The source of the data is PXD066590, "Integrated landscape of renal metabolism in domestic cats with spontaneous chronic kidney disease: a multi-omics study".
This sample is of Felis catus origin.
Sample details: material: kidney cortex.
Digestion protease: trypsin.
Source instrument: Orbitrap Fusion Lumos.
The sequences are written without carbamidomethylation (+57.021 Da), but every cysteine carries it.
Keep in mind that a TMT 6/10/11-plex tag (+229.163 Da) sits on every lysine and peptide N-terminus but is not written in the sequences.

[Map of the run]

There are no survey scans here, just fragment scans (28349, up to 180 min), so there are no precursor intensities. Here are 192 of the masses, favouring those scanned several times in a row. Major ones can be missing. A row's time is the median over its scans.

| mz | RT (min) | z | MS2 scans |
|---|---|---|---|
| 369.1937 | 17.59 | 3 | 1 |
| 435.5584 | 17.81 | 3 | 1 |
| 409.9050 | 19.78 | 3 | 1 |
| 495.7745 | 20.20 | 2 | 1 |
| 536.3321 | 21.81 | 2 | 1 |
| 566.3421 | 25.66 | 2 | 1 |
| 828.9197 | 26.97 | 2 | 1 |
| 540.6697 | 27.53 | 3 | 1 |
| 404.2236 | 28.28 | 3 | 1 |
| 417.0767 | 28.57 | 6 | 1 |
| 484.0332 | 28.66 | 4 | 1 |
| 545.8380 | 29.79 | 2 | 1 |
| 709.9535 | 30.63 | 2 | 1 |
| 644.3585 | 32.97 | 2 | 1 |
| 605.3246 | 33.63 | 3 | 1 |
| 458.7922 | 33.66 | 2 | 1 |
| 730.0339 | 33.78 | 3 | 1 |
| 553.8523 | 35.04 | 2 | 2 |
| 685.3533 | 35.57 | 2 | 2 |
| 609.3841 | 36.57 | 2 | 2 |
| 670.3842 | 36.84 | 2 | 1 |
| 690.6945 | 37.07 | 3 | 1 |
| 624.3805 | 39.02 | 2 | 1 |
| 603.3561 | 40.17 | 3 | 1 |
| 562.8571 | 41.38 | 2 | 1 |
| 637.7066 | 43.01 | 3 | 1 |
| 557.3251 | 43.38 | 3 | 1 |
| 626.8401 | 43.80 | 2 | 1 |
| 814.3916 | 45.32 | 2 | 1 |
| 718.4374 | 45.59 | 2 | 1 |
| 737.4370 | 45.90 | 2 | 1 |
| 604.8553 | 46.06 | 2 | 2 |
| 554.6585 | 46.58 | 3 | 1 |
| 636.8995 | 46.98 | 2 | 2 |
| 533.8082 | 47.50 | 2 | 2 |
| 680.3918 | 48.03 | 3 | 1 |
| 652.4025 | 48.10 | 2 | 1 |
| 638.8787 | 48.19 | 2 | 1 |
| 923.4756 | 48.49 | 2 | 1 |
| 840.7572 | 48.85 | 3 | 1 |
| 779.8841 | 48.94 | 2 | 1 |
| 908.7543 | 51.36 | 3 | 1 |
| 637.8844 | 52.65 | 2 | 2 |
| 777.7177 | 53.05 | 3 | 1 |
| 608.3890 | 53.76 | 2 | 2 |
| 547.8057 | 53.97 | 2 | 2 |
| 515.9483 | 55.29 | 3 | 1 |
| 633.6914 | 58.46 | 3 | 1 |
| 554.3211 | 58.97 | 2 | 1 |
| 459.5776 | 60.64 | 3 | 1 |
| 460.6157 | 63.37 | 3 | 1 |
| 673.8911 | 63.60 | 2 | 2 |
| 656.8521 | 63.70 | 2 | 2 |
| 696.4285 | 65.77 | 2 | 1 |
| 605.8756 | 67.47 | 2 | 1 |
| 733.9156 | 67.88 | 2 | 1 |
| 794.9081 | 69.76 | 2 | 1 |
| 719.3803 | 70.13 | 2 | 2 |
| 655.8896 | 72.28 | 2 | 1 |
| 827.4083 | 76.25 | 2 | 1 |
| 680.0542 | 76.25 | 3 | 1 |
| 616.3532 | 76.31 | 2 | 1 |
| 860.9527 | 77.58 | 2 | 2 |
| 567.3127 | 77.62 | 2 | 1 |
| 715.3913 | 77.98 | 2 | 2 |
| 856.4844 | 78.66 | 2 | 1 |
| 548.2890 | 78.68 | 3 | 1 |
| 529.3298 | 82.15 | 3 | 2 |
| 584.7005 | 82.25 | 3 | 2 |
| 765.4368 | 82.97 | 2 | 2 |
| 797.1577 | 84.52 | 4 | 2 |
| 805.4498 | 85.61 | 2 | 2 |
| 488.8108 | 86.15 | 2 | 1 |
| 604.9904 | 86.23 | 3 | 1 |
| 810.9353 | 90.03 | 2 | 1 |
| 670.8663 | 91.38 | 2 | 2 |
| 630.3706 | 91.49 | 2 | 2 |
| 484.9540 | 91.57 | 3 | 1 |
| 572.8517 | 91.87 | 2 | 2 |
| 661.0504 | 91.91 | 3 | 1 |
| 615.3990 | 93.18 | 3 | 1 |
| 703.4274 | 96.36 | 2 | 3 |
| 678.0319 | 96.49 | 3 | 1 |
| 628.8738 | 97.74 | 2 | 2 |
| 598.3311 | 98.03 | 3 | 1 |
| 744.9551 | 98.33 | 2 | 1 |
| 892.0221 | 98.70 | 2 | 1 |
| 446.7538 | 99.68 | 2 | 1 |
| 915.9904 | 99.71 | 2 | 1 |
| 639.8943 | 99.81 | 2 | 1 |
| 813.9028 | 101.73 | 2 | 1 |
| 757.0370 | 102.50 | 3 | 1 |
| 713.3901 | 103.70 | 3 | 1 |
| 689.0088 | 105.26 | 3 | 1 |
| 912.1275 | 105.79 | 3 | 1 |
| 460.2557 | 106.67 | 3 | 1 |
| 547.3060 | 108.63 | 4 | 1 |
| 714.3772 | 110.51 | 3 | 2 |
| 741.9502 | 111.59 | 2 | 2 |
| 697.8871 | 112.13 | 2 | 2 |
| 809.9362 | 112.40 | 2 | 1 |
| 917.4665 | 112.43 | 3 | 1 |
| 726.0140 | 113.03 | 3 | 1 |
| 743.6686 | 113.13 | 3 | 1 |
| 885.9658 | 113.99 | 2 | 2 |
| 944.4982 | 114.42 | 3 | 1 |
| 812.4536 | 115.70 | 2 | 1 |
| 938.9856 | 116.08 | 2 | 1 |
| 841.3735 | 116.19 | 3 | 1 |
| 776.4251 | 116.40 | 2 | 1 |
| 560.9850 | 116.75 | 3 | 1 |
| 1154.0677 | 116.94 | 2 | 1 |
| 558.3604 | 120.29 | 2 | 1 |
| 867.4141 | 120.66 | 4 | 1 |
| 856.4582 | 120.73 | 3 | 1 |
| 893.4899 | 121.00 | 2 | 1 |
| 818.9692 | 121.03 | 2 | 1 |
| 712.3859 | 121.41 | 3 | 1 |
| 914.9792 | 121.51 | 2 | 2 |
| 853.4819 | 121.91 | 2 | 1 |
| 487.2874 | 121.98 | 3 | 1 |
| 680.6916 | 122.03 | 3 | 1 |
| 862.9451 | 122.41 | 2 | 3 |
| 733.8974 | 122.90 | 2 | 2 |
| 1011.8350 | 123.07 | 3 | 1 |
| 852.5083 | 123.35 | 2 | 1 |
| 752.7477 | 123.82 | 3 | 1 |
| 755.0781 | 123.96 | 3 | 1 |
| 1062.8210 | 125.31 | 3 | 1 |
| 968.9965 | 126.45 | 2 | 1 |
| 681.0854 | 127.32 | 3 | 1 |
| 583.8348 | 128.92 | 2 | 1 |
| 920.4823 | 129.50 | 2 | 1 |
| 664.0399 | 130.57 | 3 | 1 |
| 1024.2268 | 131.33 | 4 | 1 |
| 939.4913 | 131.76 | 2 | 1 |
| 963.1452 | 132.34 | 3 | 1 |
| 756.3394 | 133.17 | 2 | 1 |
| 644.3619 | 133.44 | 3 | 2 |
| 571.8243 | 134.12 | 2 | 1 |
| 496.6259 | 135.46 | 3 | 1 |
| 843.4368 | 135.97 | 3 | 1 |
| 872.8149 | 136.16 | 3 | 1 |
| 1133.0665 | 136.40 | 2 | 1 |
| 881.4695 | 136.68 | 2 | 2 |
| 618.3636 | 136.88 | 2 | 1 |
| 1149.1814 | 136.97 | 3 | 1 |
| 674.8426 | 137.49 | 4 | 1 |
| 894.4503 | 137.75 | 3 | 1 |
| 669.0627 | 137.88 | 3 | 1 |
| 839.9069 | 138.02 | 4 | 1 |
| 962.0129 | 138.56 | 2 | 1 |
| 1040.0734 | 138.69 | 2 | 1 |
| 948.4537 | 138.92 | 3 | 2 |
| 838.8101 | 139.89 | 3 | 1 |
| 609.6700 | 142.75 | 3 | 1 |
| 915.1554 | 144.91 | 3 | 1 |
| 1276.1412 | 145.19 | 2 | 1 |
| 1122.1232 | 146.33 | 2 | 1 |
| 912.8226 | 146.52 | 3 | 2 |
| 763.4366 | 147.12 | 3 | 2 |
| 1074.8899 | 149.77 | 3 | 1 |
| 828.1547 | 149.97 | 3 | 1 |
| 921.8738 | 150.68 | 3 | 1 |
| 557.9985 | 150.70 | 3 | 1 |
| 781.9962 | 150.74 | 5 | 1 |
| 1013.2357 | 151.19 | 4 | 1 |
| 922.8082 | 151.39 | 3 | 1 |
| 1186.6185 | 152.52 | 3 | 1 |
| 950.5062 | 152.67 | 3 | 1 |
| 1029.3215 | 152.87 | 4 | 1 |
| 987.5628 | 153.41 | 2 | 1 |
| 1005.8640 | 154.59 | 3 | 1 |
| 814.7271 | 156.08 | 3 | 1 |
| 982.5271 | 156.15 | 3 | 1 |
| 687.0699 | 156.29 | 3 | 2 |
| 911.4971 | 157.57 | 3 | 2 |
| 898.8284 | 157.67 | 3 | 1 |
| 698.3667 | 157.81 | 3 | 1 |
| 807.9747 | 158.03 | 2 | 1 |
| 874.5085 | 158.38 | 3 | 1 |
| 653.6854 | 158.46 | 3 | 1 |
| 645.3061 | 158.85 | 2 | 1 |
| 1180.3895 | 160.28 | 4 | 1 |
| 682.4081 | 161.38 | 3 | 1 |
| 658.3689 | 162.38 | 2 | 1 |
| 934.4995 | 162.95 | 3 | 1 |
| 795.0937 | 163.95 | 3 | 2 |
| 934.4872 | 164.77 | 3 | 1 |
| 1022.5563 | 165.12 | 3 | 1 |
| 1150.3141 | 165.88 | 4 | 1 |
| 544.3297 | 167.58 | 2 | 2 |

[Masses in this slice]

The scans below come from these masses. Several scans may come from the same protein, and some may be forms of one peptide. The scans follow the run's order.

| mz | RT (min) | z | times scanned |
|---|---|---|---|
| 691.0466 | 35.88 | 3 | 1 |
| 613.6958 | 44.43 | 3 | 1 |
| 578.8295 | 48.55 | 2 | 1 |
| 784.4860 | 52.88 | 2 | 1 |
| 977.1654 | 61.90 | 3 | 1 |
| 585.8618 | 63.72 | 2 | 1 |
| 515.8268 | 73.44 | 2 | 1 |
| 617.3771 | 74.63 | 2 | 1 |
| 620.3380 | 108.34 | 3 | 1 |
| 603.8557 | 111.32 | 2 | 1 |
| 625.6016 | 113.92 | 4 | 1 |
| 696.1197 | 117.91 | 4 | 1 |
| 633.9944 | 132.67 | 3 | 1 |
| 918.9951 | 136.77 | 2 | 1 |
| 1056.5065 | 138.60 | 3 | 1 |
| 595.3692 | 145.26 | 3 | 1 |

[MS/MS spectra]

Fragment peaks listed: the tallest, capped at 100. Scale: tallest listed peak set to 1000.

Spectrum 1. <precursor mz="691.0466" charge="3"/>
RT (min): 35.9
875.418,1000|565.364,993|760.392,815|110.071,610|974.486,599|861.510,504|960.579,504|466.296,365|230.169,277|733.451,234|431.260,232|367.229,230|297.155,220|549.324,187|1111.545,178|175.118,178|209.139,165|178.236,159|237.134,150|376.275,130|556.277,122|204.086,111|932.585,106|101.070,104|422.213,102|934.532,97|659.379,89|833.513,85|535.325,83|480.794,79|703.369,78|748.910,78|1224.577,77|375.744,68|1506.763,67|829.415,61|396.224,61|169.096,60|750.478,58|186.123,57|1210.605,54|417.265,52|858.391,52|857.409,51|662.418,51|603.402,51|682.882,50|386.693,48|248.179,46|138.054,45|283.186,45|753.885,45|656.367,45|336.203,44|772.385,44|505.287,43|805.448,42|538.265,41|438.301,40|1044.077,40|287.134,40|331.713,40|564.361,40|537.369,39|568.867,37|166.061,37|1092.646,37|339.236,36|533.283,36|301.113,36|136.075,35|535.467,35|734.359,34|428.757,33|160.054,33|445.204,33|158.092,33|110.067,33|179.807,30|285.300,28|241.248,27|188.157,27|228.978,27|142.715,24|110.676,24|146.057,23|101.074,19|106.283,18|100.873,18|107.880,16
Best hit: HVVPAQVHVN[Deamidated]GGALASER
How sure: near certain, 99%
Protein: Tensin 1 (TNS1, A0ABI7Y9K7)
Assignments: 101.070 Q immonium | 110.071 H immonium | 158.092 y1-NH3 | 169.096 internal PA | 175.118 y1 | 209.139 internal VH-CO | 230.169 tag ion | 237.134 internal VH | 283.186 b3 2+ | 287.134 y2-NH3 | 297.155 internal PAQ | 301.113 internal N[Deamidated]GGA | 331.713 b4 2+ | 336.203 internal VHV | 339.236 a1 | 367.229 b1 | 396.224 internal VPAQ | 431.260 b6 2+ | 438.301 a2 | 445.204 y4-NH3 | 466.296 b2 | 480.794 b7 2+ | 533.283 internal PAQVH | 537.369 a3 | 549.324 b8 2+ | 556.277 y11 2+ | 565.364 b3 | 656.367 b10 2+ | 662.418 b4 | 703.369 y7 | 733.451 b5 | 748.910 b13 2+ | 753.885 y15 2+ | 760.392 y8 | 805.448 b14 2+ | 833.513 a6 | 857.409 y9-H2O | 858.391 y9-NH3 | 861.510 b6 | 875.418 y9 | 932.585 a7 | 960.579 b7 | 974.486 y10 | 1111.545 y11 | 1210.605 y12 | 1506.763 y15

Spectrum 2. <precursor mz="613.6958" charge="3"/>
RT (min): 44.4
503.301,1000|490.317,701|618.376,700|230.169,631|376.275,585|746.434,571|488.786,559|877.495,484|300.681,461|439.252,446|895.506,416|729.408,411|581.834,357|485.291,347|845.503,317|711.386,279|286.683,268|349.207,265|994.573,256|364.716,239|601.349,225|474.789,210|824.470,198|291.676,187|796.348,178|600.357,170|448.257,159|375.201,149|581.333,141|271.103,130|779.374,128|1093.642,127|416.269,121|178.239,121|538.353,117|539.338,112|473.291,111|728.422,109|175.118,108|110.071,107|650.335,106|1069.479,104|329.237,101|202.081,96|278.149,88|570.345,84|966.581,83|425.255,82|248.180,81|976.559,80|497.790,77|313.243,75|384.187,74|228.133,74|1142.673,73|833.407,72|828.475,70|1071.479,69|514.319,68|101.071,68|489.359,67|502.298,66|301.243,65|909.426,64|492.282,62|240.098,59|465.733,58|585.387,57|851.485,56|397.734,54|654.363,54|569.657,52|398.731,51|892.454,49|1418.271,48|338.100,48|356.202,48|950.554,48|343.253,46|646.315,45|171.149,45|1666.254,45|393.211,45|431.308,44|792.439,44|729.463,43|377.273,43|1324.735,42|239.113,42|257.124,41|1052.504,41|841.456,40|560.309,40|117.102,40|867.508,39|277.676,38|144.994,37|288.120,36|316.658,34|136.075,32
Best hit: VSSPPPTVVQQNK
How sure: near certain, 99%
Protein: Tensin 1 (TNS1, A0ABI7Y9K7)
Assignments: 101.071 Q immonium | 228.133 internal VQ | 230.169 tag ion | 257.124 internal QQ | 301.243 a1 | 329.237 b1 | 376.275 y1 | 393.211 internal PPPT | 416.269 b2 | 473.291 y2-NH3 | 485.291 b3-H2O | 490.317 y2 | 492.282 internal PPPTV | 503.301 b3 | 600.357 b4 | 601.349 y3-NH3 | 618.376 y3 | 728.422 y4-H2O | 729.408 y4-NH3 | 746.434 y4 | 828.475 y5-NH3 | 845.503 y5 | 867.508 a7 | 877.495 b7-H2O | 895.506 b7 | 966.581 a8 | 976.559 b8-H2O | 994.573 b8 | 1093.642 b9 | 1142.673 y8

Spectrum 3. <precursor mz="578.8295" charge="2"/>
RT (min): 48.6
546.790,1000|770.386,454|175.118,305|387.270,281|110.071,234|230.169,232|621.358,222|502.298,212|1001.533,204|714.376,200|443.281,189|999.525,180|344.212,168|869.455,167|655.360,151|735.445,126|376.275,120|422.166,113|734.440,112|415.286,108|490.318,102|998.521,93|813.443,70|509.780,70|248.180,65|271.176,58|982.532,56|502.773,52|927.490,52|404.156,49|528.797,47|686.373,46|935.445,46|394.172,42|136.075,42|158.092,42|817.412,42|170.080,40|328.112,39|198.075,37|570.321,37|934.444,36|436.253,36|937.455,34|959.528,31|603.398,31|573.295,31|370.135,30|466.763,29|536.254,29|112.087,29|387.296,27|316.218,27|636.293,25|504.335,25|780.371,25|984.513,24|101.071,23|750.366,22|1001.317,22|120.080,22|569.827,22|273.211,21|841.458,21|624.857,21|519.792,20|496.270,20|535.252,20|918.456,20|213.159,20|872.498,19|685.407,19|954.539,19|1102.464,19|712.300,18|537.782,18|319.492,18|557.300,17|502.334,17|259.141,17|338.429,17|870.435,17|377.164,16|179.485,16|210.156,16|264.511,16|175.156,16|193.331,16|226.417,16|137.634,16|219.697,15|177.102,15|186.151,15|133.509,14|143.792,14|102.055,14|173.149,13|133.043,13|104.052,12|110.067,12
Best hit: NVPDDVLR
How sure: near certain, 99%
Protein: Dipeptidase (DPEP1, A0ABI7VQ74)
Assignments: 112.087 R-NH3 immonium | 158.092 y1-NH3 | 175.118 y1 | 230.169 tag ion | 271.176 y2-NH3 | 316.218 a1 | 328.112 internal PDD | 344.212 b1 | 387.270 y3 | 415.286 a2 | 443.281 b2 | 502.298 y4 | 569.827 precursor-H2O 2+ | 570.321 precursor-NH3 2+ | 655.360 b4 | 714.376 y6 | 770.386 b5 | 813.443 y7 | 841.458 a6 | 869.455 b6 | 954.539 a7 | 982.532 b7

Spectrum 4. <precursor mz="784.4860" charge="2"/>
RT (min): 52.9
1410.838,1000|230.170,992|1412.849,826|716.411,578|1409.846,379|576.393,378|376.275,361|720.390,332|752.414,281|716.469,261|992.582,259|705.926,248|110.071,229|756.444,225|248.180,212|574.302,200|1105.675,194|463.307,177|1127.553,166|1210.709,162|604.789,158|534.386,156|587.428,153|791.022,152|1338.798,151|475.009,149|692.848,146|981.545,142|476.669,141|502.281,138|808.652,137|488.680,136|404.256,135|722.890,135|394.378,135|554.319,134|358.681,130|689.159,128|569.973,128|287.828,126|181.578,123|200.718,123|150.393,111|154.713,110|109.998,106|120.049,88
Best hit: KEFELSK
How sure: near certain, 98%
Protein: Lon protease homolog, mitochondrial (LONP1, A0ABI7ZML1)
Assignments: 230.170 tag ion | 376.275 y1 | 463.307 y2 | 576.393 y3 | 587.428 b1 | 716.469 b2 | 981.545 y6 | 992.582 b4 | 1105.675 b5

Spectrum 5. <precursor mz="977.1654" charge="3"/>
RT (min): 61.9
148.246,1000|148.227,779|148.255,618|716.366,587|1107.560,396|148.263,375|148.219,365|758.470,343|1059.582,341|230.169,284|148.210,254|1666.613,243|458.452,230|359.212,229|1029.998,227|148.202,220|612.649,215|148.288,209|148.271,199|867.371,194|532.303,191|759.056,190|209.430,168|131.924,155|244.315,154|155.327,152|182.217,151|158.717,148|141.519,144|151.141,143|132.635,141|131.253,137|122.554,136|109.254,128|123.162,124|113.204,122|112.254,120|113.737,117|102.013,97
Best hit: EIEDPDDQKPEDWDERPK picked at isotope +1
How sure: toss-up, 55%
Runners-up: EIEDPDDQ[Deamidated]KPEDWDERPK (long shot, 5%)
The 1 Da shift has two readings: isotope or deamidation.
Protein: Calnexin (CANX, A0ABI7ZKC6), if the peptide is right
Assignments for the leading candidate: 230.169 tag ion | 359.212 b1 | 716.366 b4 | 758.470 y4 | 1059.582 y6

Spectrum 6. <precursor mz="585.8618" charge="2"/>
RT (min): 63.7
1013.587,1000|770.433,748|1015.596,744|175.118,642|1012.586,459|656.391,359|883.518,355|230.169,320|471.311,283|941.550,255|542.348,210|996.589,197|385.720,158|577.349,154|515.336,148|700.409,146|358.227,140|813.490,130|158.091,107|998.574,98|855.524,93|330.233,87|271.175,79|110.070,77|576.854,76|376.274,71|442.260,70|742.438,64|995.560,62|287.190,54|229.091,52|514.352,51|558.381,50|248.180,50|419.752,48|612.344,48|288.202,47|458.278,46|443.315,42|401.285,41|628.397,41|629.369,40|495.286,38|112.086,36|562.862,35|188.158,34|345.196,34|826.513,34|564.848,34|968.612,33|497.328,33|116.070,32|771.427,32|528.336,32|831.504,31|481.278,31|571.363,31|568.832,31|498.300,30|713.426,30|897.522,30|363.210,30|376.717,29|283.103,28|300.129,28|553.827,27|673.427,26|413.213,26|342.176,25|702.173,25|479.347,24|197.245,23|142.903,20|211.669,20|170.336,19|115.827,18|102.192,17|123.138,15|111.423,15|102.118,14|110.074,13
Best hit: GALANNLLR
How sure: near certain, 99%
Protein: Dipeptidase (DPEP1, A0ABI7VQ74)
Assignments: 112.086 R-NH3 immonium | 158.091 y1-NH3 | 175.118 y1 | 229.091 internal NN | 230.169 tag ion | 271.175 y2-NH3 | 287.190 b1 | 288.202 y2 | 300.129 internal ANN | 330.233 a2 | 342.176 internal NNL | 358.227 b2 | 401.285 y3 | 413.213 internal LANN | 443.315 a3 | 471.311 b3 | 498.300 y4-NH3 | 514.352 a4 | 542.348 b4 | 576.854 precursor-H2O 2+ | 577.349 precursor-NH3 2+ | 612.344 y5-NH3 | 628.397 a5 | 629.369 y5 | 656.391 b5 | 700.409 y6 | 742.438 a6 | 770.433 b6 | 813.490 y7 | 855.524 a7 | 883.518 b7

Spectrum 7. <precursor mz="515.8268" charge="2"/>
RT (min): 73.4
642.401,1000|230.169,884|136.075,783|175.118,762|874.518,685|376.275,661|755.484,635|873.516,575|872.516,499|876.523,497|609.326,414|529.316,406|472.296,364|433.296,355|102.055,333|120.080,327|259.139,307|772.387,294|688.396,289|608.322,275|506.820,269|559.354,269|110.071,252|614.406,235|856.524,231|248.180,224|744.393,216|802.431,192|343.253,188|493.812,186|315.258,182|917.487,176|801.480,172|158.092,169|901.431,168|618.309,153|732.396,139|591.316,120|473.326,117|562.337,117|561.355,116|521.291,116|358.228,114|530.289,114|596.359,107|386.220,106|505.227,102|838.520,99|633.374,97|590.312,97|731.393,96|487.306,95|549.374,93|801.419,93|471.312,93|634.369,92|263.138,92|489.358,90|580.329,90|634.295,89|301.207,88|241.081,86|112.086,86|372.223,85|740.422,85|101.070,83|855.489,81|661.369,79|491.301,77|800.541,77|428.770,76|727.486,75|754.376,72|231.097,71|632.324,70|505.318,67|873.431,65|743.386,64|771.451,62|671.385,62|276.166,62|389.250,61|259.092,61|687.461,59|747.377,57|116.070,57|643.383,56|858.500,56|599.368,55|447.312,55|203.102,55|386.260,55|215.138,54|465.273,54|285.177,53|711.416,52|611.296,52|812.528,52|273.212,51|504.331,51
Best hit: LEGIITR
How sure: very likely, 95%
Protein: Structural maintenance of chromosomes protein (SMC3, A0ABI7W0R9)
Assignments: 102.055 E immonium | 112.086 R-NH3 immonium | 158.092 y1-NH3 | 175.118 y1 | 230.169 tag ion | 259.139 y2-NH3 | 276.166 y2 | 315.258 a1 | 343.253 b1 | 372.223 y3-NH3 | 389.250 y3 | 472.296 b2 | 506.820 precursor-H2O 2+ | 529.316 b3 | 559.354 y5 | 614.406 a4 | 642.401 b4 | 688.396 y6 | 727.486 a5 | 755.484 b5 | 838.520 b6-H2O | 856.524 b6

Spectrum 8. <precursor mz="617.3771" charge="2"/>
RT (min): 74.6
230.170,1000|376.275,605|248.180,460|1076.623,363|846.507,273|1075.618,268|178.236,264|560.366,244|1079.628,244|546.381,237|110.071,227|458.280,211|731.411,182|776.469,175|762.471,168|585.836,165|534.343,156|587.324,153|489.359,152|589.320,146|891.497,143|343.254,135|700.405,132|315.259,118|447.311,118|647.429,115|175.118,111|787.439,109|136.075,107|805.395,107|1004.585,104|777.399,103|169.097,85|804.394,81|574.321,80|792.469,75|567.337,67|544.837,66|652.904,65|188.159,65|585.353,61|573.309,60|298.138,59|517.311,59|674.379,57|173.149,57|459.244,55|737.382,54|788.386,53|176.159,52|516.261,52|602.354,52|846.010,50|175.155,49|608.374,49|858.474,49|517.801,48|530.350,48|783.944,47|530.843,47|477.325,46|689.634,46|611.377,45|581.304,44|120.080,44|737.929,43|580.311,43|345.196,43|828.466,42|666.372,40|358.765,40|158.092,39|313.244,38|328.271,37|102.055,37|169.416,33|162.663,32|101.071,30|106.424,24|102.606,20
Best hit: LDELSAK
How sure: very likely, 90%
Protein: Structural maintenance of chromosomes protein (SMC3, A0ABI7W0R9)
Assignments: 102.055 E immonium | 230.170 tag ion | 315.259 a1 | 343.254 b1 | 376.275 y1 | 447.311 y2 | 458.280 b2 | 534.343 y3 | 587.324 b3 | 608.374 precursor-H2O 2+ | 647.429 y4 | 700.405 b4 | 776.469 y5 | 787.439 b5 | 858.474 b6 | 891.497 y6

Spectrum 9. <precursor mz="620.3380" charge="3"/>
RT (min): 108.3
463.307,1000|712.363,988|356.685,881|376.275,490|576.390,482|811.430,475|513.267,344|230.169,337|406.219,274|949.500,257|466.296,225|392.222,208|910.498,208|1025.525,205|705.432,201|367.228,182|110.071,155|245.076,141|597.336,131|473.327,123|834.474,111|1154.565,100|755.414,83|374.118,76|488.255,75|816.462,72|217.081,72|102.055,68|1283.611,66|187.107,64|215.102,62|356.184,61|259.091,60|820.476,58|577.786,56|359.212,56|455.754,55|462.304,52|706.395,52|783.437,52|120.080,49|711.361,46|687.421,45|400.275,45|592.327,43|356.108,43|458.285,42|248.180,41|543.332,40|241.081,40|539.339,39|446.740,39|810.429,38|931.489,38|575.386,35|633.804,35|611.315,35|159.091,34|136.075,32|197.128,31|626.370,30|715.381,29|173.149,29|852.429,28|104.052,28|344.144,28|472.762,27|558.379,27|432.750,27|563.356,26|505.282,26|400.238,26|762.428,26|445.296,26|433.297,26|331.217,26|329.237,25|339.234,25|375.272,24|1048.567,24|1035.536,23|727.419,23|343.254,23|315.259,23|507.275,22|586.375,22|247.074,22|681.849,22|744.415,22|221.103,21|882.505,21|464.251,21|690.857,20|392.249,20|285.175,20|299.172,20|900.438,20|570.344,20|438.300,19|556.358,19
Best hit: HVMDVVDEELSK
How sure: near certain, 99%
Protein: Lon protease homolog, mitochondrial (LONP1, A0ABI7ZML1)
Assignments: 102.055 E immonium | 104.052 M immonium | 110.071 H immonium | 187.107 internal DV-CO | 215.102 internal DV | 217.081 internal DE-CO | 230.169 tag ion | 241.081 internal EE-H2O | 245.076 internal DE | 247.074 internal MD | 259.091 internal EE | 299.172 b3 2+ | 339.234 a1 | 344.144 internal VDE | 356.108 internal DEE-H2O | 356.685 b4 2+ | 367.228 b1 | 374.118 internal DEE | 376.275 y1 | 406.219 b5 2+ | 438.300 a2 | 445.296 y2-H2O | 455.754 b6 2+ | 463.307 y2 | 466.296 b2 | 513.267 b7 2+ | 558.379 y3-H2O | 576.390 y3 | 577.786 b8 2+ | 597.336 b3 | 687.421 y4-H2O | 705.432 y4 | 712.363 b4 | 783.437 a5 | 811.430 b5 | 816.462 y5-H2O | 834.474 y5 | 882.505 a6 | 910.498 b6 | 931.489 y6-H2O | 949.500 y6 | 1025.525 b7 | 1048.567 y7 | 1154.565 b8 | 1283.611 b9

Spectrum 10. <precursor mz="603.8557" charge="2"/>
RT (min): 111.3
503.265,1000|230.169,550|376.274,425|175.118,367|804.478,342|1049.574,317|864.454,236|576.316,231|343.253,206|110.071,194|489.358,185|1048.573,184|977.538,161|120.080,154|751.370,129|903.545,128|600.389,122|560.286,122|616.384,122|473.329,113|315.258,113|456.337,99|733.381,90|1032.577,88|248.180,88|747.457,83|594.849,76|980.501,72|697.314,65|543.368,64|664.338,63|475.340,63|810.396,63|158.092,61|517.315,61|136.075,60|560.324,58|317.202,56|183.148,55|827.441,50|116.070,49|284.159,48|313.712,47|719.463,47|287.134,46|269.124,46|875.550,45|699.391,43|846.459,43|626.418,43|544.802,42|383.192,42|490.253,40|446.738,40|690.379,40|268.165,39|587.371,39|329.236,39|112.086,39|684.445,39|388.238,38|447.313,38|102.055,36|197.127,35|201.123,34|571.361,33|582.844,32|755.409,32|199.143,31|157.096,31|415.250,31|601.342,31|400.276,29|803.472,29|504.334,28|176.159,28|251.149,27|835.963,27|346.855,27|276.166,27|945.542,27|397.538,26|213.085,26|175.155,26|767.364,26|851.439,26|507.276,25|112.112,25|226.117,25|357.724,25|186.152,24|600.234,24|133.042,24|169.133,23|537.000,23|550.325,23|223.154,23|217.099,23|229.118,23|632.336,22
Best hit: LLSGFGVER
How sure: near certain, 99%
Protein: Tensin 1 (TNS1, A0ABI7Y9K7)
Assignments: 102.055 E immonium | 112.086 R-NH3 immonium | 120.080 F immonium | 158.092 y1-NH3 | 175.118 y1 | 230.169 tag ion | 287.134 y2-NH3 | 315.258 a1 | 343.253 b1 | 456.337 b2 | 543.368 b3 | 594.849 precursor-H2O 2+ | 600.389 b4 | 664.338 y6 | 719.463 a5 | 747.457 b5 | 751.370 y7 | 804.478 b6 | 864.454 y8 | 875.550 a7 | 903.545 b7

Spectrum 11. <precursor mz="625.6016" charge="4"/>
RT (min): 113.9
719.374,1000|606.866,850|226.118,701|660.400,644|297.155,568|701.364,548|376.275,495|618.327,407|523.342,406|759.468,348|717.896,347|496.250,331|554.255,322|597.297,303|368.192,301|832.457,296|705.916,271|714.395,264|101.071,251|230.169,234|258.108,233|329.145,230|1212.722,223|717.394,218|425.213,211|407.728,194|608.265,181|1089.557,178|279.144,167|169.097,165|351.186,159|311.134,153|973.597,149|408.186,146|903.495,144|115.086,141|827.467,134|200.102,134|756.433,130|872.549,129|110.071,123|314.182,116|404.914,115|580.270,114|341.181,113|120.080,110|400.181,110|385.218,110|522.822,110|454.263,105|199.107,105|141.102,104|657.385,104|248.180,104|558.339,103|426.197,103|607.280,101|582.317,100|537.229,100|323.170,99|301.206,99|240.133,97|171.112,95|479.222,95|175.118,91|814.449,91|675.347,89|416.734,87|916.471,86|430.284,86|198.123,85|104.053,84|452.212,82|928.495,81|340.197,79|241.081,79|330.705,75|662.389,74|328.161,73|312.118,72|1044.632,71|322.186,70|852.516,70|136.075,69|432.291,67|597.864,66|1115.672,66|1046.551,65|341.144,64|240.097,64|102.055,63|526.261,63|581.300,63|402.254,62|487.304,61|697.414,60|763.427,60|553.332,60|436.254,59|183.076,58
Best hit: ATSETLAADPTPAATIVHFK
How sure: near certain, 99%
Protein: Tensin 1 (TNS1, A0ABI7Y9K7)
Assignments: 102.055 E immonium | 110.071 H immonium | 120.080 F immonium | 141.102 internal PA-CO | 169.097 internal PA | 171.112 internal PT-CO | 199.107 internal PT | 230.169 tag ion | 240.133 internal PAA | 258.108 internal AAD | 301.206 b1 | 330.705 y3 2+ | 341.181 internal TPAA | 376.275 y1 | 402.254 b2 | 404.914 y9 3+ | 454.263 internal PAATI | 487.304 y6 2+ | 522.822 y7 2+ | 523.342 y2 | 553.332 internal PAATIV | 558.339 y8 2+ | 597.864 y9-H2O 2+ | 606.866 y9 2+ | 618.327 b4 | 657.385 y10 2+ | 660.400 y3 | 701.364 b5-H2O | 705.916 y11 2+ | 719.374 b5 | 759.468 y4 | 763.427 y12 2+ | 814.449 b6-H2O | 832.457 b6 | 872.549 y5 | 903.495 b7 | 973.597 y6 | 1044.632 y7 | 1089.557 b9 | 1115.672 y8 | 1212.722 y9

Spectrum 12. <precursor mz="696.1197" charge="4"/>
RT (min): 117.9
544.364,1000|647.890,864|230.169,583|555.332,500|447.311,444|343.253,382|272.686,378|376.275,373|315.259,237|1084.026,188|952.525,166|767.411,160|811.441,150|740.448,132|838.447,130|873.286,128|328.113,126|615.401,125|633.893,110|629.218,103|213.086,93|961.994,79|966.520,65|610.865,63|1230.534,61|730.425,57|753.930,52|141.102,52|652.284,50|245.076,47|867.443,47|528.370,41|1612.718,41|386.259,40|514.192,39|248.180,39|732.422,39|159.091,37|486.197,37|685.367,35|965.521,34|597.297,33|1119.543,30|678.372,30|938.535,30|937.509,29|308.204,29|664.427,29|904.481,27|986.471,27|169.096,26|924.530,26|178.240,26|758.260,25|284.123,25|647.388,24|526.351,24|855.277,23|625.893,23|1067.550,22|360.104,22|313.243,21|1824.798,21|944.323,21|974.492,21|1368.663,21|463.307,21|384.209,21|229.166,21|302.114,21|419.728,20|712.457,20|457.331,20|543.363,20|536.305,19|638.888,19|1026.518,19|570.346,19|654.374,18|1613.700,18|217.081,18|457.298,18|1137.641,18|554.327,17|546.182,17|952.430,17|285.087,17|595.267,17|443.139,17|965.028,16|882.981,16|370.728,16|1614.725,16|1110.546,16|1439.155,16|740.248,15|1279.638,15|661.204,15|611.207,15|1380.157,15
Best hit: IPDPDAVKPDDWDEDAPAK
How sure: near certain, 99%
Protein: Calnexin (CANX, A0ABI7ZKC6)
Assignments: 141.102 internal AP-CO | 159.091 W immonium | 169.096 internal AP | 213.086 internal PD | 217.081 internal DE-CO | 230.169 tag ion | 245.076 internal DE | 272.686 y3 2+ | 284.123 internal PDA | 302.114 internal DW | 308.204 y4 2+ | 315.259 a1 | 328.113 internal DPD | 343.253 b1 | 360.104 internal DED | 376.275 y1 | 447.311 y2 | 457.331 internal VK | 514.192 internal PDDW | 526.351 y3-H2O | 528.370 internal AVK | 544.364 y3 | 546.182 internal DWDE | 555.332 b3 | 570.346 internal KPD | 595.267 internal PDPDAV | 615.401 y4 | 629.218 internal PDDWD | 638.888 b8-H2O 2+ | 647.890 b8 2+ | 685.367 internal KPDD | 730.425 y5 | 740.448 internal PDAVK | 753.930 b10 2+ | 758.260 internal PDDWDE | 767.411 b5 | 811.441 b11 2+ | 838.447 b6 | 904.481 b12 2+ | 937.509 b7 | 961.994 b13 2+ | 974.492 y7 | 1026.518 b14 2+ | 1084.026 b15 2+ | 1110.546 b16-H2O 2+ | 1119.543 b16 2+

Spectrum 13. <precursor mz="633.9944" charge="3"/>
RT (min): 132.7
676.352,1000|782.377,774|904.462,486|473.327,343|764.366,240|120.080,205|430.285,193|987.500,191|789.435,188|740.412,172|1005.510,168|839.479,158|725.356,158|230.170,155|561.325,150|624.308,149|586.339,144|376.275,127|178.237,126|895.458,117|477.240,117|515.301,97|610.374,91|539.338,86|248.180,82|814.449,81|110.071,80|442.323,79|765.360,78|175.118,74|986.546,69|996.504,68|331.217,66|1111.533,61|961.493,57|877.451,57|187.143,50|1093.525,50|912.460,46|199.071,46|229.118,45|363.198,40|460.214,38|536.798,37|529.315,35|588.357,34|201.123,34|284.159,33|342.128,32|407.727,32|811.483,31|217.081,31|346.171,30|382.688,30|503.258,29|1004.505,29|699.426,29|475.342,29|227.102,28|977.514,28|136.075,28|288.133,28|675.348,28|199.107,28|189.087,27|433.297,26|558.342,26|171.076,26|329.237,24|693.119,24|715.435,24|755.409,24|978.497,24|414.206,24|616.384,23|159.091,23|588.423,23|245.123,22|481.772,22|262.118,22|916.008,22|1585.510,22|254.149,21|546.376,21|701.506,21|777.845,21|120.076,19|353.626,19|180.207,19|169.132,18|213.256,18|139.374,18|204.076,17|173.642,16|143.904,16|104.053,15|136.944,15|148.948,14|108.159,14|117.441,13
Best hit: TVMDIDTLGTFNTSR
How sure: near certain, 99%
Protein: Peroxisomal 2,4-dienoyl-CoA reductase [(3E)-enoyl-CoA-producing] (DECR2, A0ABI7WN30)
Assignments: 104.053 M immonium | 120.080 F immonium | 171.076 internal TS-H2O | 175.118 y1 | 189.087 internal TS | 199.071 internal DT-H2O | 201.123 internal DI-CO | 217.081 internal DT | 229.118 internal DI | 230.170 tag ion | 245.123 y2-NH3 | 262.118 internal FN | 331.217 b1 | 346.171 y3-NH3 | 363.198 y3 | 382.688 y7-H2O 2+ | 430.285 b2 | 460.214 y4-NH3 | 477.240 y4 | 561.325 b3 | 624.308 y5 | 676.352 b4 | 725.356 y6 | 764.366 y7-H2O | 782.377 y7 | 789.435 b5 | 877.451 y8-H2O | 895.458 y8 | 904.462 b6 | 977.514 a7 | 978.497 y9-H2O | 987.500 b7-H2O | 996.504 y9 | 1005.510 b7 | 1093.525 y10-H2O | 1111.533 y10

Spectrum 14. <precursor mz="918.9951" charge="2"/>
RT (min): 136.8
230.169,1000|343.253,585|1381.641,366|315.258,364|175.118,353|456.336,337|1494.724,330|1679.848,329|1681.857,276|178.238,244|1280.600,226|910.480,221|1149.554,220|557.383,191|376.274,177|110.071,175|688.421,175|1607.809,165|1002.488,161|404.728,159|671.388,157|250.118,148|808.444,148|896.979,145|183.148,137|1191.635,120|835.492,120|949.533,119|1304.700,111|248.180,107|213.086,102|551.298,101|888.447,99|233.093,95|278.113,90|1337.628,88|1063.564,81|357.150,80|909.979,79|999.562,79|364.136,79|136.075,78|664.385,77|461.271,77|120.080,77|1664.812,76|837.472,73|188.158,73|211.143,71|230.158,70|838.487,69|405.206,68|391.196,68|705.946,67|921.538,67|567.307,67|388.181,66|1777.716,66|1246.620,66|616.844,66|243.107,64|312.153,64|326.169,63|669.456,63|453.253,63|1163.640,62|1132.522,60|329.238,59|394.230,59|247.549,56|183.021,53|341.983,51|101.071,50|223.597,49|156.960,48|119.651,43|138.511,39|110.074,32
Best hit: LLTMFNNQLQTER
How sure: near certain, 99%
Protein: Dipeptidase (DPEP1, A0ABI7VQ74)
Assignments: 101.071 Q immonium | 120.080 F immonium | 175.118 y1 | 230.169 tag ion | 233.093 internal TM | 243.107 internal NQ | 315.258 a1 | 343.253 b1 | 357.150 internal NNQ | 388.181 y3-NH3 | 405.206 y3 | 456.336 b2 | 557.383 b3 | 688.421 b4 | 835.492 b5 | 888.447 y7 | 909.979 precursor-H2O 2+ | 910.480 precursor-NH3 2+ | 921.538 a6 | 949.533 b6 | 1002.488 y8 | 1063.564 b7 | 1132.522 y9-NH3 | 1149.554 y9 | 1163.640 a8 | 1191.635 b8 | 1280.600 y10 | 1304.700 b9 | 1381.641 y11 | 1494.724 y12

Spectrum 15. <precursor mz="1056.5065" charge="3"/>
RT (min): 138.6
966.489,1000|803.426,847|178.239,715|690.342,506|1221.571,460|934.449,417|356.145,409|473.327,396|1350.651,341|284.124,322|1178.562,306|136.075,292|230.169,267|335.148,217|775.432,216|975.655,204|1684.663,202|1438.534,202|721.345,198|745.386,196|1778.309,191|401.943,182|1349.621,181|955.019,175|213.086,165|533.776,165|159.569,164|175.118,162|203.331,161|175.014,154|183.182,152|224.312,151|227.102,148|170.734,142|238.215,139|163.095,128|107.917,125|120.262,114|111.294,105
Best hit: NMNTLYPDATPEELQATDNVCIICR
How sure: very likely, 90%
Protein: RING-type E3 ubiquitin transferase (SYVN1, A0ABI7ZUI2)
Assignments: 136.075 Y immonium | 175.118 y1 | 213.086 internal PD | 227.102 internal PE | 230.169 tag ion | 284.124 internal PDA | 335.148 y2 | 356.145 internal PEE | 690.342 b4 | 721.345 y5 | 775.432 a5 | 803.426 b5 | 934.449 y7 | 966.489 b6 | 1178.562 b8 | 1221.571 y10 | 1349.621 y11 | 1350.651 b10

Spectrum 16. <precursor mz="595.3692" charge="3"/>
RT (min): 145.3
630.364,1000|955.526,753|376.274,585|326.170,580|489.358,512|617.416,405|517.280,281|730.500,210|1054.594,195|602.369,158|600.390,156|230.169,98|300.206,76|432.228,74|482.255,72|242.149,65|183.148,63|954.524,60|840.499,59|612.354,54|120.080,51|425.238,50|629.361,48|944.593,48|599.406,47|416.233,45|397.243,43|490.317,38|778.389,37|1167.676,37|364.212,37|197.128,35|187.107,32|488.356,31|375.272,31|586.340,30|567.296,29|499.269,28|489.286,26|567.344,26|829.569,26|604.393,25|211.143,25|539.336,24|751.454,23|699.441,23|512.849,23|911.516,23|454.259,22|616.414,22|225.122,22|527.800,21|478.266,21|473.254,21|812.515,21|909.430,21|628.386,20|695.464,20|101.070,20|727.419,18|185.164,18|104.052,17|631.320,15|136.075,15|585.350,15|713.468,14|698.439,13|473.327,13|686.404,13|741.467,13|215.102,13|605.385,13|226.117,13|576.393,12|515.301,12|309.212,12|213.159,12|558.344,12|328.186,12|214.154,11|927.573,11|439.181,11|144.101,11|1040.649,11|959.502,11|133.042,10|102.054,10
Best hit: GETIPLDVLQIK
How sure: near certain, 99%
Protein: Acylglycerol kinase, mitochondrial (AGK, A0ABI7YVQ5)
Assignments: 101.070 Q immonium | 102.054 E immonium | 183.148 internal IP-CO | 185.164 internal VL-CO | 187.107 internal DV-CO | 211.143 internal IP | 213.159 internal VL | 214.154 internal LQ-CO | 215.102 internal DV | 230.169 tag ion | 242.149 internal LQ | 309.212 y3 2+ | 326.170 internal PLD | 328.186 internal LDV | 376.274 y1 | 416.233 b2 | 425.238 internal PLDV | 489.286 a3 | 489.358 y2 | 499.269 b3-H2O | 517.280 b3 | 599.406 y3-H2O | 600.390 y3-NH3 | 602.369 a4 | 612.354 b4-H2O | 617.416 y3 | 630.364 b4 | 713.468 y4-NH3 | 727.419 b5 | 730.500 y4 | 829.569 y5 | 840.499 b6 | 927.573 y6-NH3 | 944.593 y6 | 955.526 b7 | 1040.649 y7-NH3 | 1054.594 b8 | 1167.676 b9

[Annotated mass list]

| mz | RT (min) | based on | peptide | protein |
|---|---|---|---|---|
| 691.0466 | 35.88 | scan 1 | HVVPAQVHVN[Deamidated]GGALASER | TNS1 |
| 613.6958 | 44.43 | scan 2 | VSSPPPTVVQQNK | TNS1 |
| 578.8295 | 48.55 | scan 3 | NVPDDVLR | DPEP1 |
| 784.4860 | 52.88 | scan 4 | KEFELSK | LONP1 |
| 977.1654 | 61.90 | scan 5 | EIEDPDDQKPEDWDERPK picked at isotope +1 (uncertain) | CANX, if the peptide is right |
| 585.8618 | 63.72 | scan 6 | GALANNLLR | DPEP1 |
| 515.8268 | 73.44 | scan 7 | LEGIITR | SMC3 |
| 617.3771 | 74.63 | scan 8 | LDELSAK | SMC3 |
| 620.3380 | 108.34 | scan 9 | HVMDVVDEELSK | LONP1 |
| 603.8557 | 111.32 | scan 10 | LLSGFGVER | TNS1 |
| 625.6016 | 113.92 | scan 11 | ATSETLAADPTPAATIVHFK | TNS1 |
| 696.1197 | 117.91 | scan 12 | IPDPDAVKPDDWDEDAPAK | CANX |
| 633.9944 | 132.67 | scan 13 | TVMDIDTLGTFNTSR | DECR2 |
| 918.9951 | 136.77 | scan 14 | LLTMFNNQLQTER | DPEP1 |
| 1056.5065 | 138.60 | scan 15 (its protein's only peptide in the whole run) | NMNTLYPDATPEELQATDNVCIICR | SYVN1 (rests on one peptide) |
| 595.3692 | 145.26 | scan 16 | GETIPLDVLQIK | AGK |

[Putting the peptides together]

- Scans 1, 2, 10 and 11: 4 peptides of Tensin 1 (TNS1, A0ABI7Y9K7). These scans cover residues 589-597, 625-642, 1669-1681 and 1787-1806 of its 1901 residues.
- Scans 3, 6 and 14: 3 peptides of Dipeptidase (DPEP1, A0ABI7VQ74). These scans cover residues 98-110, 302-309 and 395-403 of its 465 residues.
- Scans 4 and 9: 2 peptides of Lon protease homolog, mitochondrial (LONP1, A0ABI7ZML1). These scans cover residues 369-375 and 434-445 of its 960 residues.
- Scans 7 and 8: 2 peptides of Structural maintenance of chromosomes protein (SMC3, A0ABI7W0R9). These scans cover residues 239-245 and 821-827 of its 1217 residues.